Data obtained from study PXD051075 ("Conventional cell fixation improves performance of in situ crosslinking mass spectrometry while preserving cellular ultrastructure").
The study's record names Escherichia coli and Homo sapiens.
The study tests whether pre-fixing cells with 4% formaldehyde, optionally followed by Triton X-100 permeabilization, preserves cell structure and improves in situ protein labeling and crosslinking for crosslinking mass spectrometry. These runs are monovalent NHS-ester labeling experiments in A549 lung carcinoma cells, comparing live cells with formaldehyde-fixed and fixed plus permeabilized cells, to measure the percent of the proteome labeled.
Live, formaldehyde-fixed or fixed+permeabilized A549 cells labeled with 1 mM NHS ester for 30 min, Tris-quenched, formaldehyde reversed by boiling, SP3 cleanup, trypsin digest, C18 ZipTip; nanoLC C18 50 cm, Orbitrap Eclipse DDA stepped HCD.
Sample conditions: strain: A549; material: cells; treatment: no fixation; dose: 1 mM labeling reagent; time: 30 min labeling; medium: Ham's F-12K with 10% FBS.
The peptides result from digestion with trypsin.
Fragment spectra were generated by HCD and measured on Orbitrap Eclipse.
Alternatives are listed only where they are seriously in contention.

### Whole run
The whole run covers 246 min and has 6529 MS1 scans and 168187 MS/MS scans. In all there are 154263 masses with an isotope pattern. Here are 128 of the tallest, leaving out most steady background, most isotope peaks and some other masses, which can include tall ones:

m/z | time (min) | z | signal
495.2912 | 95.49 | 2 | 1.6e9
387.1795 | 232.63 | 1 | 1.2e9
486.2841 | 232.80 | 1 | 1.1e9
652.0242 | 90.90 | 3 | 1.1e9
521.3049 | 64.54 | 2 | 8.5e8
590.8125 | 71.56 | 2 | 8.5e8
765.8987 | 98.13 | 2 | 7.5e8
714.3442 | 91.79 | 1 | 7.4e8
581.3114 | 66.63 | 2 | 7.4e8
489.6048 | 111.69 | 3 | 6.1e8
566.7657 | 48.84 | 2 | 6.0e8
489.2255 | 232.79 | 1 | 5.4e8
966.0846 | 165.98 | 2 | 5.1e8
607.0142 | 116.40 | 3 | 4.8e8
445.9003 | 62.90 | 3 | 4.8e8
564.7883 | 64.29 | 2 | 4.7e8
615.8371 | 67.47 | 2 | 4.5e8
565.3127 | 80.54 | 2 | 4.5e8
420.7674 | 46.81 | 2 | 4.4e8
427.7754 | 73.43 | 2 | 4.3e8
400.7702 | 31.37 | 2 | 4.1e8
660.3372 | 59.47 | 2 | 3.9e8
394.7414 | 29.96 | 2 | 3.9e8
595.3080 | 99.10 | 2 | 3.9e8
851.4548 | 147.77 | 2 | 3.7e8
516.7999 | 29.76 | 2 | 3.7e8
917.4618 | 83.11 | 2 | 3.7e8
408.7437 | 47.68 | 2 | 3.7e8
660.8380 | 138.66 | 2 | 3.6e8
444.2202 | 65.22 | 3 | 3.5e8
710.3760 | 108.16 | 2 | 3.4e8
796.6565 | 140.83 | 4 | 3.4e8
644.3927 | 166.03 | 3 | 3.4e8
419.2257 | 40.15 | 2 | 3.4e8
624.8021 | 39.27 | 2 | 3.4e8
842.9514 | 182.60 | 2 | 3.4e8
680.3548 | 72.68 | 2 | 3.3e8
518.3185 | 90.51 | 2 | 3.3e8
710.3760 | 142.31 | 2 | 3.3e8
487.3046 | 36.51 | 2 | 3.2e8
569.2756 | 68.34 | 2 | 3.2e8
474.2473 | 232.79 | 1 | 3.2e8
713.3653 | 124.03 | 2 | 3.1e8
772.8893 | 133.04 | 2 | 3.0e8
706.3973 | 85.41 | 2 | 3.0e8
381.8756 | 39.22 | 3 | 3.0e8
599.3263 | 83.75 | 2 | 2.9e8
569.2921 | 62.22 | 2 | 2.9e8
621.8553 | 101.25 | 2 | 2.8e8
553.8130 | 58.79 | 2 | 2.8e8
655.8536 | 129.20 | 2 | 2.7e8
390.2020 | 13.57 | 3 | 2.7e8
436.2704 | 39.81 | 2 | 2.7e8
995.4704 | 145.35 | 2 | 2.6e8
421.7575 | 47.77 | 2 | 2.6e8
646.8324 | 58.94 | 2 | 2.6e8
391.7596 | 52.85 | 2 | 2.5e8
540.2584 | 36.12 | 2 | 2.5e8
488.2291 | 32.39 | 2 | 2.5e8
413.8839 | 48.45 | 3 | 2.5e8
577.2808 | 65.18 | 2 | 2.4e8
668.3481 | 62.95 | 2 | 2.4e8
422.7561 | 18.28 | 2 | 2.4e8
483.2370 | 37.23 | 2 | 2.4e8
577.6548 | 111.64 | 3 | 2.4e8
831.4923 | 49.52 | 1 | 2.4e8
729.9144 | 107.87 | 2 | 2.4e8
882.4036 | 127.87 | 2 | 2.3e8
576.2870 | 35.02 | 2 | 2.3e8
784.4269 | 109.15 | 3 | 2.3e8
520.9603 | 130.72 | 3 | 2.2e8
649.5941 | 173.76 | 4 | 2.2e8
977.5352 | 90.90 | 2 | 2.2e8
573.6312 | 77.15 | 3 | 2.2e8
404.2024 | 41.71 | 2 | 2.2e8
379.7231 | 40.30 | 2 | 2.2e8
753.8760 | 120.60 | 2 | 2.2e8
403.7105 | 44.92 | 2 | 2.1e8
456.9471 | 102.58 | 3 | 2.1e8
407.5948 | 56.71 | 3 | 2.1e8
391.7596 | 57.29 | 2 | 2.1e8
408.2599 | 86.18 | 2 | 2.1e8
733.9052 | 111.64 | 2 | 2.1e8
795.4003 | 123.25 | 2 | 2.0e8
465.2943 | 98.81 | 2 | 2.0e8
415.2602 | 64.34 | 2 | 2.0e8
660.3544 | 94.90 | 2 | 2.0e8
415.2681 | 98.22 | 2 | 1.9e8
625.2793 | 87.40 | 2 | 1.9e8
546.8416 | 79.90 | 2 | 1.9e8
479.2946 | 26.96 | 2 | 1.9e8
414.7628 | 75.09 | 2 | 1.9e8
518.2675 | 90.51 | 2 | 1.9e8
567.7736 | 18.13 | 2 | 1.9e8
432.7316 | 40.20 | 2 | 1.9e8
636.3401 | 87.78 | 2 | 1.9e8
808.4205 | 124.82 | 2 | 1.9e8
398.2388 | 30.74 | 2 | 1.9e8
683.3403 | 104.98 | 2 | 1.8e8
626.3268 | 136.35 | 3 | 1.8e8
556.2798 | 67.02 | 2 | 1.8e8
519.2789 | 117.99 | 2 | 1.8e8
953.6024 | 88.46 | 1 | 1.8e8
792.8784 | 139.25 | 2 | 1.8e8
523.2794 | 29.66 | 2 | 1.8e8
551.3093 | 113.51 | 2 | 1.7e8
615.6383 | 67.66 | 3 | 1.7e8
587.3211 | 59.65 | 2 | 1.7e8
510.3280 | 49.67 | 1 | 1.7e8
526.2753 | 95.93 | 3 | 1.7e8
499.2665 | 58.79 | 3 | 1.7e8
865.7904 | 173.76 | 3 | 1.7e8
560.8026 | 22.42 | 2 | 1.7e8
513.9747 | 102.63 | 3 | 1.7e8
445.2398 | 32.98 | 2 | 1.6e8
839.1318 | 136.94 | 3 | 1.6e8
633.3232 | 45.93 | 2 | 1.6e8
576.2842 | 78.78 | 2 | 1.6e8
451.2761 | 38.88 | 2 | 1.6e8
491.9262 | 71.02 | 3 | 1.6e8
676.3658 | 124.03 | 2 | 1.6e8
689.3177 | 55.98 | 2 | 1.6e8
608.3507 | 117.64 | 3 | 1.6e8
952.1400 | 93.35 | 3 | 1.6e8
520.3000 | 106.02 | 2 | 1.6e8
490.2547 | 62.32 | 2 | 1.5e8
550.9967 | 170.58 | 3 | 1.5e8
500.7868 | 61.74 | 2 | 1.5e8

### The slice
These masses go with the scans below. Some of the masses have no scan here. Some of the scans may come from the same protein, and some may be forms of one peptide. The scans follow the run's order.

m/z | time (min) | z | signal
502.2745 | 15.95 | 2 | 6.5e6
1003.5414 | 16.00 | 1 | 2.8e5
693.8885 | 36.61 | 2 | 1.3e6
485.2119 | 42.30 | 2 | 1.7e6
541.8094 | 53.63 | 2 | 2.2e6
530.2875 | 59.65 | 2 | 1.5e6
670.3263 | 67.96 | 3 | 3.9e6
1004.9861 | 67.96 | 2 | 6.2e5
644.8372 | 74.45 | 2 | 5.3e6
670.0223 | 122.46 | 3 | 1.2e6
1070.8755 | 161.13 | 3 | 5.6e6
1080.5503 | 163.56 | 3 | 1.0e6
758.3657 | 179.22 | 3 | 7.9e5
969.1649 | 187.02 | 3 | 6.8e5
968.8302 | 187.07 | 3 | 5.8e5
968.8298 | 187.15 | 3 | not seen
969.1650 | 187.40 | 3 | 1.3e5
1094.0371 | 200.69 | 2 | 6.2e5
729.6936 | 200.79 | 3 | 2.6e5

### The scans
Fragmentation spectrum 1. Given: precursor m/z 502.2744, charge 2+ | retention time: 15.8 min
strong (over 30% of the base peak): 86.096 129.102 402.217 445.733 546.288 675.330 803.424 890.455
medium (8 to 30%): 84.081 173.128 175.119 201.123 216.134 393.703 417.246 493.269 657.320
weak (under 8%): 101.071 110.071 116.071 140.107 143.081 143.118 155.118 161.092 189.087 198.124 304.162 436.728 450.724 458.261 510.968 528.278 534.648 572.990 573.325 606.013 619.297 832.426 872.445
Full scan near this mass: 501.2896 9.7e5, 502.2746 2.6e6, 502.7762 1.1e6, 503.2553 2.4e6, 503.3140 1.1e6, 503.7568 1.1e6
Putative peptide: LSKEEIER
Match probability: 99%
From: Heat shock 70 kDa protein 1A (HSPA1A, P0DMV8) (or a close relative)
Peak labels: 84.08 = imm. K-NH3 | 86.10 = imm. L/I | 173.13 = a2 | 175.12 = y1 | 198.12 = internal SK-H2O | 201.12 = b2 | 216.13 = internal SK | 304.16 = y2 | 393.70 = y6-NH3^2 | 402.22 = y6^2 | 417.25 = y3 | 436.73 = y7-H2O^2 | 445.73 = y7^2 | 458.26 = b4 | 493.27 = precursor-H2O^2 | 528.28 = y4-H2O | 546.29 = y4 | 657.32 = y5-H2O | 675.33 = y5 | 803.42 = y6 | 872.45 = y7-H2O | 890.46 = y7

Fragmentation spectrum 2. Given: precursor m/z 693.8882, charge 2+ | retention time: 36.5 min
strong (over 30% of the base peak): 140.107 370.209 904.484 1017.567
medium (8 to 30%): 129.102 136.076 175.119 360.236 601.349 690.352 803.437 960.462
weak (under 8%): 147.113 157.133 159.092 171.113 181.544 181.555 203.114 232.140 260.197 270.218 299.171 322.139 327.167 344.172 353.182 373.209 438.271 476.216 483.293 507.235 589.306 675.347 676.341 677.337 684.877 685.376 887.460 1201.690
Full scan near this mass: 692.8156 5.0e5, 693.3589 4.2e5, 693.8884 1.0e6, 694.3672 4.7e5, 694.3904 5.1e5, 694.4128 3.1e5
Putative peptide: ANK[+56.0262]ITITNDKGR
Match probability: 90%
From: Heat shock 70 kDa protein 1A (HSPA1A, P0DMV8) (or a close relative)
Peak labels: 175.12 = y1 | 232.14 = y2 | 299.17 = internal NK[+56.0262] | 353.18 = b3-NH3 | 360.24 = y3 | 370.21 = b3 | 483.29 = b4 | 589.31 = y5 | 601.35 = y10^2 | 684.88 = precursor-H2O^2 | 685.38 = precursor-NH3^2 | 690.35 = y6 | 803.44 = y7 | 887.46 = y8-NH3 | 904.48 = y8 | 1017.57 = y9 | 1201.69 = y10

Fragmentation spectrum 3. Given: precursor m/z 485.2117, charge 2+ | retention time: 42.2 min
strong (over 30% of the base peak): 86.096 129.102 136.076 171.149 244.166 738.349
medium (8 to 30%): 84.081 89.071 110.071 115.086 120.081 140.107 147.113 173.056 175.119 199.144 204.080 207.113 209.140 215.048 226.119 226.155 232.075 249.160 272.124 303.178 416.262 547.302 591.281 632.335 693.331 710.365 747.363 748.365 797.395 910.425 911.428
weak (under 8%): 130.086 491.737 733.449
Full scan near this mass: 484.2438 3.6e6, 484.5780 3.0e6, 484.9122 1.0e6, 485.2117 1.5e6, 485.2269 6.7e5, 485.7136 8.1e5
Putative peptide: AC[+57.0215]FTMDPK
Match probability: 99%
From: Valine--tRNA ligase (VARS1, P26640)
Peak labels: 84.08 = imm. K-NH3 | 120.08 = imm. F | 129.10 = y1-H2O | 130.09 = y1-NH3 | 147.11 = y1 | 204.08 = a2 | 226.16 = y2-H2O | 232.08 = b2 | 244.17 = y2 | 591.28 = y5 | 738.35 = y6

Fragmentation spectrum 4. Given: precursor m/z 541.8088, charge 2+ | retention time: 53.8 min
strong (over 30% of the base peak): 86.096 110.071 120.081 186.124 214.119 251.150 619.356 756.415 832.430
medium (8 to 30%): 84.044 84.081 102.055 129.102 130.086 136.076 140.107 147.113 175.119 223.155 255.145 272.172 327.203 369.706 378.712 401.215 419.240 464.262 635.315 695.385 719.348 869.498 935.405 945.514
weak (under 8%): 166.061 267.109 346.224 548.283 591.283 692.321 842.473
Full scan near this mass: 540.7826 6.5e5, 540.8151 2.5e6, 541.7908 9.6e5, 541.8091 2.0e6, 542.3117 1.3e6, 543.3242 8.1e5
Putative peptide: NVIHPFLSR
Match probability: 99%
From: Valine--tRNA ligase (VARS1, P26640)
Peak labels: 86.10 = imm. L/I | 110.07 = imm. H | 120.08 = imm. F | 175.12 = y1 | 186.12 = a2 | 214.12 = b2 | 223.16 = internal IH-CO | 251.15 = internal IH | 327.20 = b3 | 369.71 = y6-H2O^2 | 378.71 = y6^2 | 464.26 = b4 | 619.36 = y5 | 756.42 = y6 | 869.50 = y7

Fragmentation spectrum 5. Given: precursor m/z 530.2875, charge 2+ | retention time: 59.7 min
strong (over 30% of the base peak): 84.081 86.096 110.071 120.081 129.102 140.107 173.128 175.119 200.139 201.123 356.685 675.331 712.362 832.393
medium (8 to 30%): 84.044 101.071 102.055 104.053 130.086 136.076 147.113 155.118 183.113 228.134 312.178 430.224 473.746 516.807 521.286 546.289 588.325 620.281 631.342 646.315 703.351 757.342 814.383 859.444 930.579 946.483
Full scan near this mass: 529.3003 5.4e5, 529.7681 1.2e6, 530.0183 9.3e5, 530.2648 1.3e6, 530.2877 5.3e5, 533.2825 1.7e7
Relative to scan 1, this peptide measures about 56.03 Da heavier. The peaks in common include that scan's b2, y1, y4 and y5. Shifted by that mass, divided by the ion's charge: that scan's y6 to 859.44, y7 to 946.48, y7^2 to 473.75.
Putative peptide: LSK[+56.0262]EEIER
Match probability: 90%
From: Heat shock 70 kDa protein 1A (HSPA1A, P0DMV8) (or a close relative)
Peak labels: 84.04 = imm. E-H2O | 86.10 = imm. L/I | 102.06 = imm. E | 173.13 = a2 | 175.12 = y1 | 183.11 = b2-H2O | 201.12 = b2 | 473.75 = y7^2 | 521.29 = precursor-H2O^2 | 546.29 = y4 | 675.33 = y5 | 859.44 = y6 | 946.48 = y7

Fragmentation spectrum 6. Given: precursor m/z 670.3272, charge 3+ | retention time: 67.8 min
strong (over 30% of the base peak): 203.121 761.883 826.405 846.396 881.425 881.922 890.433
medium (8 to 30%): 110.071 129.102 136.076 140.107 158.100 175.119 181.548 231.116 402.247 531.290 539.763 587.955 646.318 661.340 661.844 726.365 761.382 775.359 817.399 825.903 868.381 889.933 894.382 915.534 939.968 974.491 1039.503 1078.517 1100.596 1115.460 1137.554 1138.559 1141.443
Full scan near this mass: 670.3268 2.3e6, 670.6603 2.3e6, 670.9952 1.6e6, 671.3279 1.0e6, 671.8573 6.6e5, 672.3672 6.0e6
Putative peptide: MVQEAEK[+56.0262]YKAEDEVQR
Match probability: 90%
From: Heat shock 70 kDa protein 1A (HSPA1A, P0DMV8)
Peak labels: 136.08 = imm. Y | 175.12 = y1 | 203.12 = a2 | 231.12 = b2 | 402.25 = y3 | 531.29 = y4 | 646.32 = y5 | 661.34 = y10^2 | 761.38 = y12^2 | 761.88 = y12^2 13C | 775.36 = y6 | 825.90 = y13^2 | 846.40 = y7 | 881.43 = y14-NH3^2 | 881.92 = y14-NH3^2 13C | 889.93 = y14^2 | 974.49 = y8 | 1137.55 = y9 | 1138.56 = y9 13C

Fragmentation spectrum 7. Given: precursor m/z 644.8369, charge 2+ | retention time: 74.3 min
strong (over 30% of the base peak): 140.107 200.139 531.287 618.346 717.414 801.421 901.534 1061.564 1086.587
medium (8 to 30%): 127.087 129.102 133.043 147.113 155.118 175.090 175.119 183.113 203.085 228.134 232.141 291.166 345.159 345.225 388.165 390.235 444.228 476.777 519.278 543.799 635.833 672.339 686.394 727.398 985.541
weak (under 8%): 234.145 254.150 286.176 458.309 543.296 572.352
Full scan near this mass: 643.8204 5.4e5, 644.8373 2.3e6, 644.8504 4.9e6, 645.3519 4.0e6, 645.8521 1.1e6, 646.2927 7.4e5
Putative peptide: AMTK[+56.0262]DNNLLGR
Match probability: 90%
From: Heat shock 70 kDa protein 1A (HSPA1A, P0DMV8) (or a close relative)
Peak labels: 175.09 = a2 | 175.12 = y1 | 203.09 = b2 | 232.14 = y2 | 345.23 = y3 | 458.31 = y4 | 543.80 = y9^2 | 572.35 = y5 | 635.83 = precursor-H2O^2 | 686.39 = y6 | 801.42 = y7 | 985.54 = y8 | 1086.59 = y9

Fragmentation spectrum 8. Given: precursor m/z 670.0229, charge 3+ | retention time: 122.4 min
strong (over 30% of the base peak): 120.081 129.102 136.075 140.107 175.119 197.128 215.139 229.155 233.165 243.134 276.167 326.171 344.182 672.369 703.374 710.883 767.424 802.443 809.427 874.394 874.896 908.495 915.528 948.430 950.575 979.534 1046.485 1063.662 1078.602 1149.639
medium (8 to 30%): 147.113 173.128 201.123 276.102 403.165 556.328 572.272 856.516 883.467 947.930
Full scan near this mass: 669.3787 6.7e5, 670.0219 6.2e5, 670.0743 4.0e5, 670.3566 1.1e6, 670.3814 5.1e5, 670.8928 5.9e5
Putative peptide: IETMLGDVAVAVHPK[+56.0262]DTR
Match probability: 90%
From: Valine--tRNA ligase (VARS1, P26640)
Peak labels: 175.12 = y1 | 215.14 = a2 | 243.13 = b2 | 276.17 = y2 | 326.17 = b3-H2O | 344.18 = b3 | 672.37 = y5 | 710.88 = y13^2 | 767.42 = y14^2 | 809.43 = y6 | 883.47 = y16^2 | 908.50 = y7 | 979.53 = y8 | 1078.60 = y9 | 1149.64 = y10

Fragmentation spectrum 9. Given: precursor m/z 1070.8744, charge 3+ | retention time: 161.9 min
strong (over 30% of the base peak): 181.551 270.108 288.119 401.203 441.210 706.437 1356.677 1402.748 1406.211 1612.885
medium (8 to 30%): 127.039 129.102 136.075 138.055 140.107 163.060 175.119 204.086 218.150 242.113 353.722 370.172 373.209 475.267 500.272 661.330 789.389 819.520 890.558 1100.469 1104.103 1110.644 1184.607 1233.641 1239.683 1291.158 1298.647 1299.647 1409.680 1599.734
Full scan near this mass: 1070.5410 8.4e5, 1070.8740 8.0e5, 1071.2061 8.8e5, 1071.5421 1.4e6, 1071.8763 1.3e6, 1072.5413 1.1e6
Putative peptide: GASGPAGPPGAQGPPGLQGM[+15.9949]PGERGAAGIAGPKGDR isolated at M+1
Match probability: 50%
Lower-ranked matches: LLKPREM[+15.9949]EQQMQRILDNTSEPQPGEAR (confidence 5%)
The evidence is split between these peptides.
From: Collagen alpha-1(II) chain (COL2A1, P02458), if the peptide is right
Peak labels, assuming the first: 175.12 = y1 | 370.17 = b5 | 441.21 = b6 | 475.27 = y4 | 1291.16 = b30^2 | 1299.65 = y28-NH3^2 | 1356.68 = y29^2

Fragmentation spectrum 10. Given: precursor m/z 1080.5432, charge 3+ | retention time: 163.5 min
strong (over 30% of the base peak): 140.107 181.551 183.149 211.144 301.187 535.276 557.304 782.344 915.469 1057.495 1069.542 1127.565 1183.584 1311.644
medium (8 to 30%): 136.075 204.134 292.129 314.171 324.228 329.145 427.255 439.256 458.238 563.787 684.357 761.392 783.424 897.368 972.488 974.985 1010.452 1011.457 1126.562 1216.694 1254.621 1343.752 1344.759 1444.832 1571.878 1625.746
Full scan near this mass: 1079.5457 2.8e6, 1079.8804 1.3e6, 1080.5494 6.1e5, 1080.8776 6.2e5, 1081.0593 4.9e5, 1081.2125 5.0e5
Putative peptide: K[+56.0262]ELEQVC[+57.0215]NPIISGLYQGAGGPGPGGFGAQGPK
Match probability: 35%
From: Heat shock 70 kDa protein 1A (HSPA1A, P0DMV8), if the peptide is right
Peak labels: 136.08 = imm. Y | 183.15 = internal PI-CO | 211.14 = internal PI | 292.13 = internal YQ | 301.19 = y3 | 314.17 = b2 | 324.23 = internal PII | 427.26 = b3 | 458.24 = y10^2 | 535.28 = y12^2 | 557.30 = y6 | 563.79 = y13^2 | 684.36 = b5 | 761.39 = y8 | 783.42 = b6 | 915.47 = y10 | 972.49 = y11 | 1057.50 = b8 | 1069.54 = y12 | 1126.56 = y13 | 1127.57 = y13 13C | 1183.58 = y14 | 1254.62 = y15 | 1311.64 = y16

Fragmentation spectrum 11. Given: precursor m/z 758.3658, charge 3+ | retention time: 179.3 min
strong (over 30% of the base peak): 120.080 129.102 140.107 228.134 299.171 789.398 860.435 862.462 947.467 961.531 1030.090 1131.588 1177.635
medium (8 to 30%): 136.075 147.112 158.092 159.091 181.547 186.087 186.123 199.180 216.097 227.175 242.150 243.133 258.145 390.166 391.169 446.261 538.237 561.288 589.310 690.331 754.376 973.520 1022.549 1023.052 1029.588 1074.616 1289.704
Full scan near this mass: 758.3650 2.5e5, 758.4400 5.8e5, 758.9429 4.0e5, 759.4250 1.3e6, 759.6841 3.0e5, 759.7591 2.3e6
Putative peptide: NALESYAFNMK[+56.0262]SAVEDEGLK isolated at M+1
Match probability: 90%
From: Heat shock 70 kDa protein 1A (HSPA1A, P0DMV8)
Peak labels: 120.08 = imm. F | 129.10 = y1-H2O | 136.08 = imm. Y | 147.11 = y1 | 158.09 = a2 | 186.09 = b2 | 258.15 = internal SAV | 299.17 = b3 | 446.26 = y4 | 561.29 = y5 | 690.33 = y6 | 789.40 = y7 | 860.44 = y8 | 947.47 = y9 | 1131.59 = y10

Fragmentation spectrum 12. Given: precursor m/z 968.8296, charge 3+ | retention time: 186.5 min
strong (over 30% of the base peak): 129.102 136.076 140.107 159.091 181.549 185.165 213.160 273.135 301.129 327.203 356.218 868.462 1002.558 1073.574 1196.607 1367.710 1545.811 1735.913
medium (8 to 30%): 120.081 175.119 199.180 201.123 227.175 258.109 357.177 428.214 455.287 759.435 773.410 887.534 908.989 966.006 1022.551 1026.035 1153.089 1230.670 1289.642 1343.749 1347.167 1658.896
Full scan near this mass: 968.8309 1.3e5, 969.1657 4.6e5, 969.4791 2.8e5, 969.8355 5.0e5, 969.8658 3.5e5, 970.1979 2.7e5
Putative peptide: LVNWSC[+57.0215]TLNSAISDIEVDKK[+56.0262]ELTGR
Match probability: 80%
From: Valine--tRNA ligase (VARS1, P26640), if the peptide is right
Peak labels: 159.09 = imm. W | 175.12 = y1 | 185.17 = a2 | 201.12 = internal IS | 213.16 = b2 | 273.14 = internal NW-CO | 301.13 = internal NW | 327.20 = b3 | 759.44 = y6 | 773.41 = y13^2 | 887.53 = y7 | 908.99 = y16^2 | 966.01 = y17^2 | 1002.56 = y8 | 1022.55 = y18^2 | 1153.09 = y20^2 | 1196.61 = y21^2 | 1230.67 = y10 | 1289.64 = y22^2 | 1343.75 = y11 | 1545.81 = y13 | 1658.90 = y14

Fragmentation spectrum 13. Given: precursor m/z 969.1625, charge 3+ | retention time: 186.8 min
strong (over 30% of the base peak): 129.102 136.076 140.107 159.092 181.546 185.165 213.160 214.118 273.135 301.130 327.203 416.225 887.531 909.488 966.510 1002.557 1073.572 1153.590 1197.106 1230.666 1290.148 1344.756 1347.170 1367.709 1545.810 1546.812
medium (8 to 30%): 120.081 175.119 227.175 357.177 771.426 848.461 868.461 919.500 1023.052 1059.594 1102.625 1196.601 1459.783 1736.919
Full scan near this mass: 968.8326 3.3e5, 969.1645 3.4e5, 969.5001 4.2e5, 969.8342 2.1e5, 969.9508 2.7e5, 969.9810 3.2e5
Putative peptide: LVNWSC[+57.0215]TLNSAISDIEVDK[+57.0215]KELTGR
Match probability: 30%
Lower-ranked matches: LVNWSC[+57.0215]TLNSAISDIEVDKK[+57.0215]ELTGR (confidence 30%); LVNWSC[+57.0215]TLNSAISDIEVD[+57.0215]KKELTGR (confidence 5%)
Positional isomers that this scan does not fully resolve.
From: Valine--tRNA ligase (VARS1, P26640), if the peptide is right
Peak labels, assuming the first: 159.09 = imm. W | 175.12 = y1 | 185.17 = a2 | 213.16 = b2 | 214.12 = internal VN | 273.14 = internal NW-CO | 301.13 = internal NW | 327.20 = b3 | 909.49 = y16^2 | 966.51 = y17^2 | 1023.05 = y18^2 | 1073.57 = y19^2 | 1102.63 = y9 | 1153.59 = y20^2 | 1197.11 = y21^2 | 1290.15 = y22^2 | 1344.76 = y11 | 1347.17 = y23^2 | 1459.78 = y12 | 1546.81 = y13

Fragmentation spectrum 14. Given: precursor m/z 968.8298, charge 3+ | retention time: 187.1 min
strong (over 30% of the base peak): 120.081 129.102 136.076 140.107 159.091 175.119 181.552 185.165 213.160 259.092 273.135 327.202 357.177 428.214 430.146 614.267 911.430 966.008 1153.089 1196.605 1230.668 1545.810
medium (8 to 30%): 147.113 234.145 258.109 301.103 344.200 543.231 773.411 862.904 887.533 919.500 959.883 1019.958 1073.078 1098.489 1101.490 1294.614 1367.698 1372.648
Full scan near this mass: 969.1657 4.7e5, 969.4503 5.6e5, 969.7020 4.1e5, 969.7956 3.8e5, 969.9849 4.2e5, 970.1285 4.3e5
Putative peptide: LVNWSC[+57.0215]TLNSAISDIEVDKK[+56.0262]ELTGR
Match probability: 20%
Lower-ranked matches: LVNWSC[+57.0215]TLNSAISDIEVDK[+56.0262]KELTGR (confidence 15%)
Positional isomers that this scan does not fully resolve.
From: Valine--tRNA ligase (VARS1, P26640), if the peptide is right
Peak labels, assuming the first: 159.09 = imm. W | 175.12 = y1 | 185.17 = a2 | 213.16 = b2 | 327.20 = b3 | 773.41 = y13^2 | 887.53 = y7 | 966.01 = y17^2 | 1073.08 = y19^2 | 1153.09 = y20^2 | 1196.61 = y21^2 | 1230.67 = y10 | 1545.81 = y13

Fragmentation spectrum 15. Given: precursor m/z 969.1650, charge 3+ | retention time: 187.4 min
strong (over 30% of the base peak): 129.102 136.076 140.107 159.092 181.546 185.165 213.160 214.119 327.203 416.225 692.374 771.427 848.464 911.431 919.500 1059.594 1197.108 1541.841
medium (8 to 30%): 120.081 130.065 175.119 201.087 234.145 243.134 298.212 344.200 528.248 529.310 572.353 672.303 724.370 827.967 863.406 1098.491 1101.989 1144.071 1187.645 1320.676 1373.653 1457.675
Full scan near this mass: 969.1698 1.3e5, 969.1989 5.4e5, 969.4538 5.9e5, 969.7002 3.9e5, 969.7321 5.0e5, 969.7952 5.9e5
Putative peptide: LVNWSC[+57.0215]TLNSAISDIEVDK[+57.0215]KELTGR
Match probability: 15%
Lower-ranked matches: LVNWSC[+57.0215]TLNSAISDIEVDKK[+57.0215]ELTGR (confidence 15%)
Positional isomers that this scan does not fully resolve.
From: Valine--tRNA ligase (VARS1, P26640), if the peptide is right
Peak labels, assuming the first: 159.09 = imm. W | 175.12 = y1 | 185.17 = a2 | 213.16 = b2 | 327.20 = b3 | 1197.11 = y21^2

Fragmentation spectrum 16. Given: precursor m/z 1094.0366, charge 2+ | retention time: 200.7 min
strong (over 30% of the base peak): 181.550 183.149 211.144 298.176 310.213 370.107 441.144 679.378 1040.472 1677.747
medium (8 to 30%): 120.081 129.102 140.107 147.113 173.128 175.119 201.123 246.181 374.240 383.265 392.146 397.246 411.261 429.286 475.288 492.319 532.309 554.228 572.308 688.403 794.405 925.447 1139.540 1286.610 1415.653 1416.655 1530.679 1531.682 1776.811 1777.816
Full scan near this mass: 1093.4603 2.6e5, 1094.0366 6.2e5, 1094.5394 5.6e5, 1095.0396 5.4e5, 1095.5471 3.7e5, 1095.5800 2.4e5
Putative peptide: SLPIVFDEFVDMDFGTGAVK
Match probability: 99%
From: Valine--tRNA ligase (VARS1, P26640)
Peak labels: 120.08 = imm. F | 129.10 = y1-H2O | 147.11 = y1 | 173.13 = a2 | 183.15 = internal LP-CO | 201.12 = b2 | 211.14 = internal LP | 246.18 = y2 | 298.18 = b3 | 310.21 = internal PIV | 374.24 = y4 | 383.27 = a4 | 392.15 = internal FDE | 411.26 = b4 | 475.29 = y5 | 492.32 = b5-H2O | 532.31 = y6 | 572.31 = internal PIVFD | 679.38 = y7 | 794.41 = y8 | 925.45 = y9 | 1040.47 = y10 | 1139.54 = y11 | 1286.61 = y12 | 1415.65 = y13 | 1416.66 = y13 13C | 1530.68 = y14 | 1531.68 = y14 13C | 1677.75 = y15 | 1776.81 = y16 | 1777.82 = y16 13C

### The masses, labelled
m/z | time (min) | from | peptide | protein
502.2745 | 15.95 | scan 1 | LSKEEIER | HSPA1A (or a close relative)
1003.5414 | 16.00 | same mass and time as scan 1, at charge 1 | LSKEEIER | HSPA1A (or a close relative)
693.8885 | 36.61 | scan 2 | ANK[+56.0262]ITITNDKGR | HSPA1A (or a close relative)
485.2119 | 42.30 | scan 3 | AC[+57.0215]FTMDPK | VARS1
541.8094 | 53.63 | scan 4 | NVIHPFLSR | VARS1
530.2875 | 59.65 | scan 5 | LSK[+56.0262]EEIER | HSPA1A (or a close relative)
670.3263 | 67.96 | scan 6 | MVQEAEK[+56.0262]YKAEDEVQR | HSPA1A
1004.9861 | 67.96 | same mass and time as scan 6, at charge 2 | MVQEAEK[+56.0262]YKAEDEVQR | HSPA1A
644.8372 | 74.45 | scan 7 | AMTK[+56.0262]DNNLLGR | HSPA1A (or a close relative)
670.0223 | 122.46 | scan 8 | IETMLGDVAVAVHPK[+56.0262]DTR | VARS1
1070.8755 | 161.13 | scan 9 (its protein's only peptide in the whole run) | GASGPAGPPGAQGPPGLQGM[+15.9949]PGERGAAGIAGPKGDR isolated at M+1 (only a guess) | COL2A1, if the peptide is right (rests on one peptide)
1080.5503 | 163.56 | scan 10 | K[+56.0262]ELEQVC[+57.0215]NPIISGLYQGAGGPGPGGFGAQGPK (only a guess) | HSPA1A, if the peptide is right
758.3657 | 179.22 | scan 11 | NALESYAFNMK[+56.0262]SAVEDEGLK isolated at M+1 | HSPA1A
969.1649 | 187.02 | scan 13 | LVNWSC[+57.0215]TLNSAISDIEVDK[+57.0215]KELTGR (only a guess) | VARS1, if the peptide is right
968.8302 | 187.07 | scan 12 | LVNWSC[+57.0215]TLNSAISDIEVDKK[+56.0262]ELTGR (uncertain) | VARS1, if the peptide is right
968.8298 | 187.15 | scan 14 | LVNWSC[+57.0215]TLNSAISDIEVDKK[+56.0262]ELTGR (only a guess) | VARS1, if the peptide is right
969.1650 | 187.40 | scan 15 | LVNWSC[+57.0215]TLNSAISDIEVDK[+57.0215]KELTGR (only a guess) | VARS1, if the peptide is right
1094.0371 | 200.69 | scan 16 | SLPIVFDEFVDMDFGTGAVK | VARS1
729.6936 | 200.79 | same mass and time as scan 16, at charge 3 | SLPIVFDEFVDMDFGTGAVK | VARS1

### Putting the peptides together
- Scans 1, 2, 5, 6, 7 and 11: 5 peptides of Heat shock 70 kDa protein 1A (HSPA1A, P0DMV8). These scans cover residues 448-458, 498-533 and 540-559 of its 641 residues. 3 of the peptides could also come from a close relative. Scan 10 may belong here too.
- Scans 3, 4, 8 and 16: 4 peptides of Valine--tRNA ligase (VARS1, P26640). These scans cover residues 443-450, 538-555 and 563-591 of its 1264 residues. Scans 12, 13, 14 and 15 may belong here too.